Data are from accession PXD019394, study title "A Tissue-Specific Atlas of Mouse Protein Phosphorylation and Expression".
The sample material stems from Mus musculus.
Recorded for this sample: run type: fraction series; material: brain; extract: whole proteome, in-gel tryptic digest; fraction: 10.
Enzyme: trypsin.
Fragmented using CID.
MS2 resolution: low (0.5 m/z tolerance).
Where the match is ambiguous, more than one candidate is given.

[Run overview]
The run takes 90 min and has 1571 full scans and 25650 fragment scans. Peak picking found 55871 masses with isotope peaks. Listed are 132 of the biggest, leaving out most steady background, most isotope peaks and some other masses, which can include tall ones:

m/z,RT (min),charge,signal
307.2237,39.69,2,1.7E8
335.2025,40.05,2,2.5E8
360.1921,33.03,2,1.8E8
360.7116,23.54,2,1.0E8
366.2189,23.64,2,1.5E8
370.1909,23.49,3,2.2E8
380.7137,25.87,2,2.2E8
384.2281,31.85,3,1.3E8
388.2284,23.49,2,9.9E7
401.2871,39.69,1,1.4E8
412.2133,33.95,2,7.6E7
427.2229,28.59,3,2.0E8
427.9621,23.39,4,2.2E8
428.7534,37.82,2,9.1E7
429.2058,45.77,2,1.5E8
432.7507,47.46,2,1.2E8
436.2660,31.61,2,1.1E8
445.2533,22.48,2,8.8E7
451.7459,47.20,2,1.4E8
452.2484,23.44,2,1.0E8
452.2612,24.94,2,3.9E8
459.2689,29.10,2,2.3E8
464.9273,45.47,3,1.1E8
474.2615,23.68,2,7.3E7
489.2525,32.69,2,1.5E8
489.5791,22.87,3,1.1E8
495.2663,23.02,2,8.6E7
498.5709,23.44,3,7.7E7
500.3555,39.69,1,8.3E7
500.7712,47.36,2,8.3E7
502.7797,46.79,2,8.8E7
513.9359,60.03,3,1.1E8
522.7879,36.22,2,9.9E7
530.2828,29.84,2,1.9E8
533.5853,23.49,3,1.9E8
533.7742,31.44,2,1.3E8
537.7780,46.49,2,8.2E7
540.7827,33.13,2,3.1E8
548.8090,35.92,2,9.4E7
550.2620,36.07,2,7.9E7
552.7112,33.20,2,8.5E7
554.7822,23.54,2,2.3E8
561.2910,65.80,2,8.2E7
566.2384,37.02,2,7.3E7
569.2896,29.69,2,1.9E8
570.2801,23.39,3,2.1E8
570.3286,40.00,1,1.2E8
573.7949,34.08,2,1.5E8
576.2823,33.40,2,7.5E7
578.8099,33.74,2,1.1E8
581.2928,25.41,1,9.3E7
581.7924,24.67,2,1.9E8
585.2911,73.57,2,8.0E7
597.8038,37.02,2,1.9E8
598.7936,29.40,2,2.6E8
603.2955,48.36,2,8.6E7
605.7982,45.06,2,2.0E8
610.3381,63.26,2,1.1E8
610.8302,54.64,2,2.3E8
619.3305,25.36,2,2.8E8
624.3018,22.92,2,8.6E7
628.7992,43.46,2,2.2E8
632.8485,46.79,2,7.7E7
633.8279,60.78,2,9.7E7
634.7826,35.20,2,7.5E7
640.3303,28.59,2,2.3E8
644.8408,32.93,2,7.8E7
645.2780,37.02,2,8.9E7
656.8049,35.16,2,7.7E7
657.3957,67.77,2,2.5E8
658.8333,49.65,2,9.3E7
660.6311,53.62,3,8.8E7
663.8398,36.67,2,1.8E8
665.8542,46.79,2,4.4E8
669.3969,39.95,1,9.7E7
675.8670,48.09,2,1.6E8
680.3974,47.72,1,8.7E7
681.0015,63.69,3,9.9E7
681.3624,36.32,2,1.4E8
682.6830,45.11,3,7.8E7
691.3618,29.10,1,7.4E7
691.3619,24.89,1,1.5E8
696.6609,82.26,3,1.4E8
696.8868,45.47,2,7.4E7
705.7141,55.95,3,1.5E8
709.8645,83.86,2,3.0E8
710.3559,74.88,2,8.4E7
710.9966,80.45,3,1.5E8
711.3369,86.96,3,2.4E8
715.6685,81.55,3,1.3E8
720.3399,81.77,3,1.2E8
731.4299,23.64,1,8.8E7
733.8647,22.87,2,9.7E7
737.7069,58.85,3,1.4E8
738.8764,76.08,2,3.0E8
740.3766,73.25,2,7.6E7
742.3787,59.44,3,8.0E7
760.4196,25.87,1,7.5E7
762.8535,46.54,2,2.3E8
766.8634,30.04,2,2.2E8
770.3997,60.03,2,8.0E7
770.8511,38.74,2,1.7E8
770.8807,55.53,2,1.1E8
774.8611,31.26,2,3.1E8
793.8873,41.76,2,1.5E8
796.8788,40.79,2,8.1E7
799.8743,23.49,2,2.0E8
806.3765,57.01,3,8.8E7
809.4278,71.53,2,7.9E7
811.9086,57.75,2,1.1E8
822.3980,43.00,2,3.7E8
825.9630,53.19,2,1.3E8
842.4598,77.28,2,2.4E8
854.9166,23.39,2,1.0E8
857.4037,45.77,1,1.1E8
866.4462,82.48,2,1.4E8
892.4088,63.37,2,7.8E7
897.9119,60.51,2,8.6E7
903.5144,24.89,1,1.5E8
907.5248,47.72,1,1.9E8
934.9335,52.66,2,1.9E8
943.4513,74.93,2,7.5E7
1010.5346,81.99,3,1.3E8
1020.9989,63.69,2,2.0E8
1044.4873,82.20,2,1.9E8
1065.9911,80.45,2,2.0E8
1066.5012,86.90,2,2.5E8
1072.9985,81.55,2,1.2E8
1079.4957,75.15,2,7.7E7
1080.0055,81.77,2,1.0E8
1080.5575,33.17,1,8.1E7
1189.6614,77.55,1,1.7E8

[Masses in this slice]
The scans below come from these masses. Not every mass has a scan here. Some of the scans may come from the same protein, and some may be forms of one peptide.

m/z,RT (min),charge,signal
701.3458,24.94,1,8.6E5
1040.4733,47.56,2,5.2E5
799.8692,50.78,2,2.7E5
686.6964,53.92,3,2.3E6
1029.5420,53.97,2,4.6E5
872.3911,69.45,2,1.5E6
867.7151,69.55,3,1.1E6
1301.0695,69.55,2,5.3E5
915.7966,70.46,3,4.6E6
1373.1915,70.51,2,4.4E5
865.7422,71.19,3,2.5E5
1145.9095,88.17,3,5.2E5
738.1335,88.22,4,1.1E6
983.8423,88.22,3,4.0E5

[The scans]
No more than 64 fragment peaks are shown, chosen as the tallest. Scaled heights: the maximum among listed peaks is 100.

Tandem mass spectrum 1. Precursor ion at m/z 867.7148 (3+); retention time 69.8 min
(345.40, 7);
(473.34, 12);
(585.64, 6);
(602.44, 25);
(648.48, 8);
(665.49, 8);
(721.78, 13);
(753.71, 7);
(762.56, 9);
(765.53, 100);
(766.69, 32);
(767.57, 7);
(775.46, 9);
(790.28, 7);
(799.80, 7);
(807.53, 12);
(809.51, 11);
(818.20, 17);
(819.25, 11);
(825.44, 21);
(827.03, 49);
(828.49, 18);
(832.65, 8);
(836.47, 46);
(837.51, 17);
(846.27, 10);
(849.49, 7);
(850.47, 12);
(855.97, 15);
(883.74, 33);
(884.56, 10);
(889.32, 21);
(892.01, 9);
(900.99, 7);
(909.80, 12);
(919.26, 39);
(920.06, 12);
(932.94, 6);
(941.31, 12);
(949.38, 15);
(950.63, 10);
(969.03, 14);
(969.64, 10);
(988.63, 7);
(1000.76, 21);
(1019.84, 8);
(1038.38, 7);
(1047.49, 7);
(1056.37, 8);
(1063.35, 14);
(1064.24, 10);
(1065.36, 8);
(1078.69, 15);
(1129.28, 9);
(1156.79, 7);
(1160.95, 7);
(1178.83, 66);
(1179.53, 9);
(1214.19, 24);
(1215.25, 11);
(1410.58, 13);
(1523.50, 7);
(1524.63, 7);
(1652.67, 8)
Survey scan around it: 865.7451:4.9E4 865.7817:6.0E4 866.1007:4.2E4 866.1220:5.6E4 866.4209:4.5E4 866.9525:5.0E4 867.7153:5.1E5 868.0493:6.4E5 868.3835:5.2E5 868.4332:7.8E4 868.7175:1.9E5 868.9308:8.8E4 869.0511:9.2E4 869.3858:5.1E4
Annotation: 765.53: y6, 1178.83: b20 2+, 827.03: b14 2+, 836.47: y7, 919.26: b16 2+, 883.74: b15 2+, 766.69: y6 iso1, 602.44: y5, 1214.19: b21 2+, 825.44: b7, 1000.76: b17 2+, 889.32: y15 2+, 818.20: b14-H2O 2+, 837.51: y7 iso1, 1078.69: y9, 969.03: y16 2+, 1063.35: y18 2+, 1410.58: b12, 473.34: y4, 1129.28: b19 2+, 762.56: b13 2+, 1019.84: y17 2+, 665.49: b6, 1652.67: b14, 345.40: y3
Proposed peptides:
1) EEFASTC(cam)PDDEEIELAYEQVAR: 0.99
From: Chloride intracellular channel protein 1 (Clic1, Q9Z1Q5)

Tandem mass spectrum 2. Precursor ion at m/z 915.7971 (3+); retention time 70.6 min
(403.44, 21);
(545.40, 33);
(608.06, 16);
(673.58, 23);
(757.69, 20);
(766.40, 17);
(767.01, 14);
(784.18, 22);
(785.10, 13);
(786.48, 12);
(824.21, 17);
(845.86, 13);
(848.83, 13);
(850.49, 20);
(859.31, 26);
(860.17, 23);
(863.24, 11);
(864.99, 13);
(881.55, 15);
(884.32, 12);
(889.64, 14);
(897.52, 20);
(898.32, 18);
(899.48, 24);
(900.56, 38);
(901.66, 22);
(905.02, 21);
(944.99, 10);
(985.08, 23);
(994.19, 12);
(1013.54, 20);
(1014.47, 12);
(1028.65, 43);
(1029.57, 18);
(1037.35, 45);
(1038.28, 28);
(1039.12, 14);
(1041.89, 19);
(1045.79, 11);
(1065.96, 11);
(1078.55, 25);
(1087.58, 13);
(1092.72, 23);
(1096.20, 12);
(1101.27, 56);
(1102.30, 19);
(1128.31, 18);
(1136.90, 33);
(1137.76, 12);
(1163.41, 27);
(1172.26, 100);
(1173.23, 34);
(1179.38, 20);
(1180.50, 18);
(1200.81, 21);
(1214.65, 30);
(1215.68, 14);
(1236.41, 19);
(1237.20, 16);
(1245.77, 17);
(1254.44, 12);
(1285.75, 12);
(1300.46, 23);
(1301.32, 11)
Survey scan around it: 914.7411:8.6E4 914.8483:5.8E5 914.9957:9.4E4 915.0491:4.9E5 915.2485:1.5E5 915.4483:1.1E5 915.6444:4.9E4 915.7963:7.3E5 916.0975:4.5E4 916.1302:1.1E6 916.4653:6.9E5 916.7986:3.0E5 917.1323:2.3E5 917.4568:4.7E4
Annotation: 1172.26: b21 2+, 1101.27: b19 2+, 1037.35: b18 2+, 1028.65: y10, 900.56: y9, 1136.90: b20 2+, 545.40: y6, 1214.65: y11, 1300.46: b24 2+, 673.58: y7, 901.66: y9 iso1, 784.18: y15 2+, 1200.81: b22 2+, 403.44: y4, 850.49: a7 or b15-H2O 2+, 1236.41: b23 2+, 1029.57: y10 iso1, 766.40: b14 2+, 608.06: y11 2+, 1215.68: y11 iso1, 848.83: y16 2+, 1254.44: y23 2+, 786.48: y8, 1285.75: y12
Proposed peptides:
1) THPEWQVATEPIAAWQNIQAAGAQK: 0.99
From: a variant or close relative of Deoxyguanosine kinase, mitochondrial (Dguok, Q9QX60)

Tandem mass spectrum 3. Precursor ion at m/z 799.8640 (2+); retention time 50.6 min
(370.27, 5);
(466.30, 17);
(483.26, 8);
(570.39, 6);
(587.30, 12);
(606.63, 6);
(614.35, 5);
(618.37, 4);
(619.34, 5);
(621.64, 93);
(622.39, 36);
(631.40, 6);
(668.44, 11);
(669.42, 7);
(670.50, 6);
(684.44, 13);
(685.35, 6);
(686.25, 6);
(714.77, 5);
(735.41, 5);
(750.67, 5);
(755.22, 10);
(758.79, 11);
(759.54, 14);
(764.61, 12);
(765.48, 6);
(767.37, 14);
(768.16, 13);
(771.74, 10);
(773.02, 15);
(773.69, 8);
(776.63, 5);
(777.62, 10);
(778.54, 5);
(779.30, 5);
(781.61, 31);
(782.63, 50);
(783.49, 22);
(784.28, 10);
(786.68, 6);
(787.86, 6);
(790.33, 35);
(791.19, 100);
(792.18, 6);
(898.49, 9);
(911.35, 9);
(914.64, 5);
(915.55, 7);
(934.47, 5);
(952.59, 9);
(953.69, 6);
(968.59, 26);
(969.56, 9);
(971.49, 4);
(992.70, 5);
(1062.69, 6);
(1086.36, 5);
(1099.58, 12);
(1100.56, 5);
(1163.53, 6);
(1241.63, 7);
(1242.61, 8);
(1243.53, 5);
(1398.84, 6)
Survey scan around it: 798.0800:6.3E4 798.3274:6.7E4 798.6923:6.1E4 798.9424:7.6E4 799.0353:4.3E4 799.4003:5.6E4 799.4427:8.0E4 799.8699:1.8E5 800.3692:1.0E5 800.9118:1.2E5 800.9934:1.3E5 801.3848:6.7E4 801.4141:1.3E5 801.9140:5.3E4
Annotation: 791.19: precursor-H2O 2+, 968.59: y8, 783.49: y6, 684.44: y5, 1099.58: y9, 898.49: b8-NH3, 969.56: y8 iso1, 483.26: b4-NH3, 915.55: b8, 631.40: b5, 685.35: y5 iso1, 570.39: y4, 1100.56: y9 iso1, 614.35: b5-NH3, 370.27: b3-NH3
Proposed peptides:
1) QEELMGQVNTFM(ox)R: 0.90
From: Deoxyguanosine kinase, mitochondrial (Dguok, Q9QX60)

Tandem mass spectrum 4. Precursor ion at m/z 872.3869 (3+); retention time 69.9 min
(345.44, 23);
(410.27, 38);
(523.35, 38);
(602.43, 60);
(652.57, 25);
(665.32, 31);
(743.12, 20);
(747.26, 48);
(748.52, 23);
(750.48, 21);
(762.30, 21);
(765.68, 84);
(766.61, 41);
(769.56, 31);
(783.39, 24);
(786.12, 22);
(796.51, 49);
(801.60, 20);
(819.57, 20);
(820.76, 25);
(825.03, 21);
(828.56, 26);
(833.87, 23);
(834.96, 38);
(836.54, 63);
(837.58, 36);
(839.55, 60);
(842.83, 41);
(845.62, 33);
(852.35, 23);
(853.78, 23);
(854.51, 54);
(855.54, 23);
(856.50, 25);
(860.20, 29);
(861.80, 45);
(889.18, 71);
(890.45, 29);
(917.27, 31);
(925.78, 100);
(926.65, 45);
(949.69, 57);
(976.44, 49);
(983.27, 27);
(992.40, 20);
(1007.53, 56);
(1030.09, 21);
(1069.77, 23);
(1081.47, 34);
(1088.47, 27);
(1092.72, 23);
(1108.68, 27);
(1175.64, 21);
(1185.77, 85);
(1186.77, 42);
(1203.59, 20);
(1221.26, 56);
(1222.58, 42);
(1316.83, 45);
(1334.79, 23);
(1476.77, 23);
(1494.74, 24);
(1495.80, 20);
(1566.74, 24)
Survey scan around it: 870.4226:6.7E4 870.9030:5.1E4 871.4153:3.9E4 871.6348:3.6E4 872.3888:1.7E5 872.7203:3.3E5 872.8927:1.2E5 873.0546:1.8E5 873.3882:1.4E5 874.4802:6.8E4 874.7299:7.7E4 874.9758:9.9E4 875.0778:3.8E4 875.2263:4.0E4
Annotation: 1185.77: b20 2+, 765.68: y6, 889.18: y15 2+, 836.54: y7, 839.55: b7, 602.43: y5, 949.69: y8, 1007.53: b17 2+, 1221.26: b21 2+, 976.44: y16 2+, 766.61: y6 iso1, 837.58: y7 iso1, 665.32: b6, 917.27: b16-H2O 2+, 769.56: b13 2+, 890.45: b15 2+, 748.52: y6-NH3, 345.44: y3, 833.87: b14 2+, 825.03: b14-H2O 2+, 819.57: y7-NH3
Proposed peptides:
1) EEFASTC(pam)PDDEEIELAYEQVAR: 0.40
2) other: 0.60
From: Chloride intracellular channel protein 1 (Clic1, Q9Z1Q5), if the peptide is right

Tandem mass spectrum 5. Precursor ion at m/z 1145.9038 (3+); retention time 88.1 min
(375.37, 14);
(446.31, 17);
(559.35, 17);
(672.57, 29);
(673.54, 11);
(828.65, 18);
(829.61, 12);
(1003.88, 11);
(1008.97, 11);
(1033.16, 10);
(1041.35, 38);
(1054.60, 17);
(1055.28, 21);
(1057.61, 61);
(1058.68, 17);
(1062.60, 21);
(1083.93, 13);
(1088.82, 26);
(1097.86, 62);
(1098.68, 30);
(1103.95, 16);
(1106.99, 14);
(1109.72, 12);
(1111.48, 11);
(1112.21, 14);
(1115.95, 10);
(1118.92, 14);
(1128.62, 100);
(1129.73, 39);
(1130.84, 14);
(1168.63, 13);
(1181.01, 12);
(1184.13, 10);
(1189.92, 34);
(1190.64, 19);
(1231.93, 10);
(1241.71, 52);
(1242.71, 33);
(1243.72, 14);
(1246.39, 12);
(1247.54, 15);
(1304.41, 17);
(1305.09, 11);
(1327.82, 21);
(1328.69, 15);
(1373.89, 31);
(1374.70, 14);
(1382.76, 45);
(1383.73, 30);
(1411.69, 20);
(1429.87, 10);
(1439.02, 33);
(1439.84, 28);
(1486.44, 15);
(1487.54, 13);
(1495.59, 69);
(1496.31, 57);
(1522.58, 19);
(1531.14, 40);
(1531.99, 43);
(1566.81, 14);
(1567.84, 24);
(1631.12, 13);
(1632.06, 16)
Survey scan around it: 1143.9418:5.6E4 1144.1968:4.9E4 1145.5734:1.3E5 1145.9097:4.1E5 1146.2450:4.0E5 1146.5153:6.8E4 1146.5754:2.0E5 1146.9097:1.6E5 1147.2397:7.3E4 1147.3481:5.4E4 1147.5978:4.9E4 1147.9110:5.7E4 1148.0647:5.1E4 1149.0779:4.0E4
Annotation: 1128.62: y11, 1495.59: b28 2+, 1097.86: b20 2+, 1057.61: y10, 1241.71: y12, 1382.76: b26 2+, 1531.14: b29 2+, 1129.73: y11 iso1, 1041.35: b19 2+, 1189.92: b22 2+, 1439.02: b27 2+, 1242.71: y12 iso1, 1373.89: b26-H2O 2+, 672.57: y6, 1411.69: y14, 828.65: y8, 559.35: y5, 1058.68: y10 iso1, 446.31: y4, 1054.60: y21 2+, 1247.54: b23 2+, 375.37: y3, 1566.81: b30 2+, 829.61: y8 iso1, 1305.09: b24 2+, 673.54: y6 iso1
Proposed peptides:
1) LYQ(deam)VEYAM(ox)EAIGHAGTC(cam)LGILANDGVLLAAER: 0.80
2) other: 0.20
From: Proteasome subunit alpha type-4 (Psma4, Q9R1P0), if the peptide is right

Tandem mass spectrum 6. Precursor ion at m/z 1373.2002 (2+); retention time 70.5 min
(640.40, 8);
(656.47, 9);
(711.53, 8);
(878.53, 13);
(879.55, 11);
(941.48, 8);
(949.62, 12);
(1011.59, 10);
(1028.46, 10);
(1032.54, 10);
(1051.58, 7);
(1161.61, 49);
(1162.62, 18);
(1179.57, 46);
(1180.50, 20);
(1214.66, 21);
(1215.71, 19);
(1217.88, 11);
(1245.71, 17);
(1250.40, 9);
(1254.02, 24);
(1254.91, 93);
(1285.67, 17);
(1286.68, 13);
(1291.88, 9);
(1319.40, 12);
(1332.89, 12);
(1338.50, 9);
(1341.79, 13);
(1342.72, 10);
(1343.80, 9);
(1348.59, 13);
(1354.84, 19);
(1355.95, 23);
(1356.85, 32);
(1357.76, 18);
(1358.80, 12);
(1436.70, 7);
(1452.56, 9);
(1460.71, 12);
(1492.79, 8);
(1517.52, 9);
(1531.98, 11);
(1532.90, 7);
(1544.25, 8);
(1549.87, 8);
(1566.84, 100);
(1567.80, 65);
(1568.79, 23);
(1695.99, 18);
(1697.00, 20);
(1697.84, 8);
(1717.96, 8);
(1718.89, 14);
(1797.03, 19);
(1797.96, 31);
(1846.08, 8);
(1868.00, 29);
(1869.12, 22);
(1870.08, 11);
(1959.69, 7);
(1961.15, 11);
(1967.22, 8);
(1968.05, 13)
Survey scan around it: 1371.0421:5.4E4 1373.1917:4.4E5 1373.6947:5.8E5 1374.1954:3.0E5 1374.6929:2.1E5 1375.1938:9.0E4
Same neutral mass as scan 2, at another charge and at about the same time. Recurring here: that scan's y10, y11 and y12.
Annotation: 1566.84: y15, 1567.80: y15 iso1, 1161.61: b10-H2O, 1179.57: b10, 1356.85: y13, 1868.00: y18, 1869.12: y18 iso1, 1214.66: y11, 1697.00: y16 iso1, 1180.50: b10 iso1, 1797.03: y17, 1215.71: y11 iso1, 1695.99: y16, 1357.76: y13 iso1, 1285.67: y12, 878.53: b7, 1286.68: y12 iso1, 1460.71: b13, 949.62: b8, 1028.46: y10, 1032.54: b9-H2O, 1011.59: y10-NH3, 1717.96: b15, 1846.08: b16, 1967.22: y19, 1549.87: y15-NH3
Proposed peptides:
1) THPEWQVATEPIAAWQNIQAAGAQK: 0.90
From: a variant or close relative of Deoxyguanosine kinase, mitochondrial (Dguok, Q9QX60)

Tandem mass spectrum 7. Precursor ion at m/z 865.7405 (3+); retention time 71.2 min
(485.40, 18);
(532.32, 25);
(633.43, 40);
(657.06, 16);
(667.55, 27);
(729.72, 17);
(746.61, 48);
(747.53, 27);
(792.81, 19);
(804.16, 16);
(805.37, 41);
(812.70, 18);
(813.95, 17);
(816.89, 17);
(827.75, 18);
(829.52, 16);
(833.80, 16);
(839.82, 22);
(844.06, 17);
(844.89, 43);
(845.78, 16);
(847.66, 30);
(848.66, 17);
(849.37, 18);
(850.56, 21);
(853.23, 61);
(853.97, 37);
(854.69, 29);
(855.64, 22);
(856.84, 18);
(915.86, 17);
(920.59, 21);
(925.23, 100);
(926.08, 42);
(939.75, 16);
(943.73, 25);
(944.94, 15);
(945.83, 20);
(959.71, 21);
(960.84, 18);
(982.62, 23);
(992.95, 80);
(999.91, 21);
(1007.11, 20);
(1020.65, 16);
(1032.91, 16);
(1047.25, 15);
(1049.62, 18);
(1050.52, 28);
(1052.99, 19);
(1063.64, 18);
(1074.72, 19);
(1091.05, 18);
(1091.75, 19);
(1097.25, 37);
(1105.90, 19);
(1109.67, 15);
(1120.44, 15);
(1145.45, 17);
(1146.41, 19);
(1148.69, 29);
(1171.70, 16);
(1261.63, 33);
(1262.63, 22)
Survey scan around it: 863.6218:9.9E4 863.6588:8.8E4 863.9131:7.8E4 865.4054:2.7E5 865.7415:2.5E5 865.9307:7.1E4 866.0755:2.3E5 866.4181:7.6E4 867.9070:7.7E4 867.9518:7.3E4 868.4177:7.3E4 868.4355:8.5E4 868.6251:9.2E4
Annotation: 925.23: b18 2+, 746.61: y6, 633.43: y5, 1261.63: b12, 747.53: y6 iso1, 667.55: y12 2+, 532.32: y4, 1262.63: b12 iso1, 959.71: y8
Proposed peptides:
1) LNEDMAC(cam)SVAGITSDANVLTN(deam)ELR picked at isotope +1: 0.80
2) other: 0.20
From: Proteasome subunit alpha type-4 (Psma4, Q9R1P0), if the peptide is right

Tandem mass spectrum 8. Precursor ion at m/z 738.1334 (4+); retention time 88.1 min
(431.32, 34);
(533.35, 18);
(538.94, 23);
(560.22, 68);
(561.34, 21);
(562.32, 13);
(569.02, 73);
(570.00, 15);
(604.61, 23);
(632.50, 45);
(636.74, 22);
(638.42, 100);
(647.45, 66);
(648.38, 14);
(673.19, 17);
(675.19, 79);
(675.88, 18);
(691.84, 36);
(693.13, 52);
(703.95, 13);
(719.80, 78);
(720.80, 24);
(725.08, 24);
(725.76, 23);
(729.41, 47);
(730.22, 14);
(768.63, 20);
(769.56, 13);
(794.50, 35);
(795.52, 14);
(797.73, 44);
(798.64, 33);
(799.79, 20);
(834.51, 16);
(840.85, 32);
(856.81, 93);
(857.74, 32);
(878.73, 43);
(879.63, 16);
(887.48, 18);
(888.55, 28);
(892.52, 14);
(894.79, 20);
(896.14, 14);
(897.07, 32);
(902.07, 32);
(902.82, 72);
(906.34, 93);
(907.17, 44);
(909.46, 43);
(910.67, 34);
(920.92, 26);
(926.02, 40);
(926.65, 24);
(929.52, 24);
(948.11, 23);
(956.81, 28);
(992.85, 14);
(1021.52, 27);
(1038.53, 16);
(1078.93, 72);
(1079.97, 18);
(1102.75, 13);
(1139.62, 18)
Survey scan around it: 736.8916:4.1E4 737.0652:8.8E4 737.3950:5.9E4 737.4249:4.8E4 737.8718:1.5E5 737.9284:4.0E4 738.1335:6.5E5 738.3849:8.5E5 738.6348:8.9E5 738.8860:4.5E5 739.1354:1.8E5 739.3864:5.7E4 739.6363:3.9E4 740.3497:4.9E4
Annotation: 638.42: b17 3+, 856.81: b15 2+, 906.34: b16 2+, 719.80: b19 3+, 1078.93: b19 2+, 560.22: y5, 647.45: y6, 693.13: b12 2+, 797.73: b21 3+, 909.46: y8, 878.73: b23 3+, 794.50: y7, 431.32: y4, 840.85: b22 3+, 956.81: b17 2+, 1021.52: y9-NH3 or b18 2+, 725.08: y13-H2O 2+, 561.34: y5 iso1, 1139.62: y10, 1038.53: y9, 795.52: y7 iso1, 648.38: y6 iso1
Proposed peptides:
1) LHFEALQHVPVLVLDVTEDFSENAAR: 0.99
From: Deoxyguanosine kinase, mitochondrial (Dguok, Q9QX60)

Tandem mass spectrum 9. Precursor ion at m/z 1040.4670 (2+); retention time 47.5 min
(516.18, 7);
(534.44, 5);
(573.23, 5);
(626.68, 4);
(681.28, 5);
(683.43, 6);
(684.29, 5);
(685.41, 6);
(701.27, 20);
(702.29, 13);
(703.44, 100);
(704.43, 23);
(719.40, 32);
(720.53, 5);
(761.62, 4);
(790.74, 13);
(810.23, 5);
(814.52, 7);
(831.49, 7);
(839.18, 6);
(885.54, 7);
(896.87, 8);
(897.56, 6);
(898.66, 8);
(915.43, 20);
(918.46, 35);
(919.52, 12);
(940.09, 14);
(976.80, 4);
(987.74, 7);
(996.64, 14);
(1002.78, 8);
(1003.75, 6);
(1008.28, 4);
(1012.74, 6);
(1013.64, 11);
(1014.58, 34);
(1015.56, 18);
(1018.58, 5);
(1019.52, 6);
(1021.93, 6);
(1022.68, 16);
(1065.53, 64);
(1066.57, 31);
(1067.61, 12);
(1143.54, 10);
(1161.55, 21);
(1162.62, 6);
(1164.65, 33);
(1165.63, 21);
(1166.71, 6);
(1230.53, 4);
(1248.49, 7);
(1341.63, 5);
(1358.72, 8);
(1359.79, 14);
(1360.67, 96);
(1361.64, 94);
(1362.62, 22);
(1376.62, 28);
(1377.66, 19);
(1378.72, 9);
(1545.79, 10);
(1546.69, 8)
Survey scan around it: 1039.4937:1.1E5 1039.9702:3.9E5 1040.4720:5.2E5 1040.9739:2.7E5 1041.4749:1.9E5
Annotation: 703.44: y7, 1360.67: y13, 1361.64: y13 iso1, 1065.53: y10, 918.46: y9, 1014.58: b10, 1164.65: y11, 719.40: b7, 1066.57: y10 iso1, 1376.62: b13, 704.43: y7 iso1, 1165.63: y11 iso1, 1161.55: b11, 701.27: b7-H2O, 915.43: b9, 1377.66: b13 iso1, 1015.56: b10 iso1, 940.09: y18 2+, 919.52: y9 iso1, 1545.79: y15, 1143.54: b11-H2O, 1546.69: y15 iso1, 1358.72: b13-H2O, 831.49: y8, 1248.49: b12, 516.18: b5-H2O, 1162.62: b11 iso1, 897.56: b9-H2O, 839.18: y16 2+, 685.41: y7-H2O, 573.23: b6-H2O, 720.53: b7 iso1, 1230.53: b12-H2O
Proposed peptides:
1) EASDMGQPVVFSQPGSDEAK picked at isotope +1: 0.90
From: Iron-sulfur cluster transfer protein NUBPL (Nubpl, Q9CWD8)

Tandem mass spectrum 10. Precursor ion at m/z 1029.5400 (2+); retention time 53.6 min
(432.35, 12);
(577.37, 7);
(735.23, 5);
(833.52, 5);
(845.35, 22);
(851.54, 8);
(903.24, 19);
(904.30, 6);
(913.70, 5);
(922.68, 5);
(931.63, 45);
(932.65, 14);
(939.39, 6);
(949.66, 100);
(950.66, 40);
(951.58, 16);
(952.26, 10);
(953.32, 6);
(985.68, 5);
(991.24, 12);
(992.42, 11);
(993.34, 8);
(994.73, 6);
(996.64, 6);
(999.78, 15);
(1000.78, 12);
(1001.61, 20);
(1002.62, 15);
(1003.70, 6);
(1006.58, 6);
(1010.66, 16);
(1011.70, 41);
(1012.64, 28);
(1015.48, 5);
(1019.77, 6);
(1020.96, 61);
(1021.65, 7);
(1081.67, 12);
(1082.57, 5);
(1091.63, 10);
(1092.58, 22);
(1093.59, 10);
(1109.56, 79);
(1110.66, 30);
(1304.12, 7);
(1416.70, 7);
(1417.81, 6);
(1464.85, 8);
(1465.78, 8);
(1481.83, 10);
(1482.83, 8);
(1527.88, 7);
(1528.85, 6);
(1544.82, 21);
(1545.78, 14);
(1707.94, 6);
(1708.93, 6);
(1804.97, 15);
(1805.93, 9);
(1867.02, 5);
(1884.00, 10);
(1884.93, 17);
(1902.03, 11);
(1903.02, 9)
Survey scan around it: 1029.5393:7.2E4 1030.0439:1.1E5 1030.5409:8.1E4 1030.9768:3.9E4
Annotation: 949.66: y8, 1109.56: b9, 1020.96: precursor-H2O 2+, 950.66: y8 iso1, 1110.66: b9 iso1, 1092.58: b9-NH3, 1544.82: b13, 903.24: y15 2+, 1884.93: y16-NH3, 1804.97: y15, 1545.78: b13 iso1, 1081.67: a9, 1902.03: y16, 1884.00: b16, 1481.83: y12, 1091.63: b9-H2O, 1093.59: b9-NH3 iso1, 1805.93: y15 iso1, 1903.02: y16 iso1, 1464.85: y12-NH3, 1482.83: y12 iso1, 1465.78: y12-NH3 iso1, 1416.70: b12, 577.37: b5, 1527.88: b13-NH3, 1708.93: y14 iso1, 1417.81: b12 iso1, 1707.94: y14, 1528.85: b13-NH3 iso1, 833.52: b7, 1867.02: b16-NH3
Proposed peptides:
1) RPPPEQQFEPPLQPLER: 0.99
From: 2-aminoethanethiol dioxygenase (Ado, Q6PDY2)

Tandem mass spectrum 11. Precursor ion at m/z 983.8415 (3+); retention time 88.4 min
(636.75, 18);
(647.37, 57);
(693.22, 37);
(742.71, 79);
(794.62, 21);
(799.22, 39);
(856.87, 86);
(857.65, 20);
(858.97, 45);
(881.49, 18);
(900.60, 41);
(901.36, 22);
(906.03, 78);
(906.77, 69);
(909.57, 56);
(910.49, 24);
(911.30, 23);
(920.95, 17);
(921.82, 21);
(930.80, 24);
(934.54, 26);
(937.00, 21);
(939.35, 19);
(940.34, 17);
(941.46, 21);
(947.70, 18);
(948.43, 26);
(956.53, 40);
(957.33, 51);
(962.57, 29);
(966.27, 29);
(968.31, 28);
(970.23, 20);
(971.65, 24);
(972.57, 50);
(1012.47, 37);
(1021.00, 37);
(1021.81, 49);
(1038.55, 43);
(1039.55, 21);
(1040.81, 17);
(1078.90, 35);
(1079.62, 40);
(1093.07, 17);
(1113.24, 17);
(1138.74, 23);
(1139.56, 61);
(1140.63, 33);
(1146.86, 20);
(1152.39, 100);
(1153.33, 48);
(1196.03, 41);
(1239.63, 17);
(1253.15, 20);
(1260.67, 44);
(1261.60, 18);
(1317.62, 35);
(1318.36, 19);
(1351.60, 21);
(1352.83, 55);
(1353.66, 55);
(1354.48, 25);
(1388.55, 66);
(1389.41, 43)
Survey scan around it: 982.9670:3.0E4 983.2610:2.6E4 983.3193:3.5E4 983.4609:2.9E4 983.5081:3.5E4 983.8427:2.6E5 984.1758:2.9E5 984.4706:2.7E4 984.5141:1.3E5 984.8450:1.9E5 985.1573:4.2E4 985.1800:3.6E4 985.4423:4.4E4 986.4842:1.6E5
Same neutral mass as scan 8, at another charge and at about the same time. The peaks in common include scan 8's b15 2+, b16 2+, b17 2+, b19 2+, y6, y8, y9 and y10.
Annotation: 1152.39: b20 2+, 856.87: b15 2+, 742.71: b13 2+, 906.03: b16 2+, 1388.55: b25 2+, 1139.56: y10, 647.37: y6, 909.57: y8, 1353.66: y12, 1352.83: b24 2+, 1038.55: y9, 900.60: y24 3+, 1196.03: b21 2+, 956.53: b17 2+, 799.22: b14 2+, 1021.00: b18 2+, 693.22: b12 2+, 1078.90: b19 2+, 1317.62: b23 2+, 1140.63: y10 iso1, 1354.48: y12 iso1, 910.49: y8 iso1, 1039.55: y9 iso1, 947.70: b17-H2O 2+
Proposed peptides:
1) LHFEALQHVPVLVLDVTEDFSENAAR: 0.99
From: Deoxyguanosine kinase, mitochondrial (Dguok, Q9QX60)

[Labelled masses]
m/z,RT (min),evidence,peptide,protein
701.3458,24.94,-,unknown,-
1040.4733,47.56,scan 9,EASDMGQPVVFSQPGSDEAK picked at isotope +1,Nubpl
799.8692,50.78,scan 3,QEELMGQVNTFM(ox)R,Dguok
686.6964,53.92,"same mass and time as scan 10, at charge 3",RPPPEQQFEPPLQPLER,Ado
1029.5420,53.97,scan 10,RPPPEQQFEPPLQPLER,Ado
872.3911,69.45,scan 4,EEFASTC(pam)PDDEEIELAYEQVAR (only a guess),"Clic1, if the peptide is right"
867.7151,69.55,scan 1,EEFASTC(cam)PDDEEIELAYEQVAR,Clic1
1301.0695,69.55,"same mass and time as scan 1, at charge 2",EEFASTC(cam)PDDEEIELAYEQVAR,Clic1
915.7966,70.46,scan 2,THPEWQVATEPIAAWQNIQAAGAQK,a variant or close relative of Dguok
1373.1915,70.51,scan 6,THPEWQVATEPIAAWQNIQAAGAQK,a variant or close relative of Dguok
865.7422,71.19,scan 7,LNEDMAC(cam)SVAGITSDANVLTN(deam)ELR picked at isotope +1 (uncertain),"Psma4, if the peptide is right"
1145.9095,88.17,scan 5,LYQ(deam)VEYAM(ox)EAIGHAGTC(cam)LGILANDGVLLAAER (uncertain),"Psma4, if the peptide is right"
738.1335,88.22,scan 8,LHFEALQHVPVLVLDVTEDFSENAAR,Dguok
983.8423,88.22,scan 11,LHFEALQHVPVLVLDVTEDFSENAAR,Dguok

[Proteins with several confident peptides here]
- Scans 2, 3, 6, 8 and 11: 3 peptides of Deoxyguanosine kinase, mitochondrial (Dguok, Q9QX60) or of its close relatives.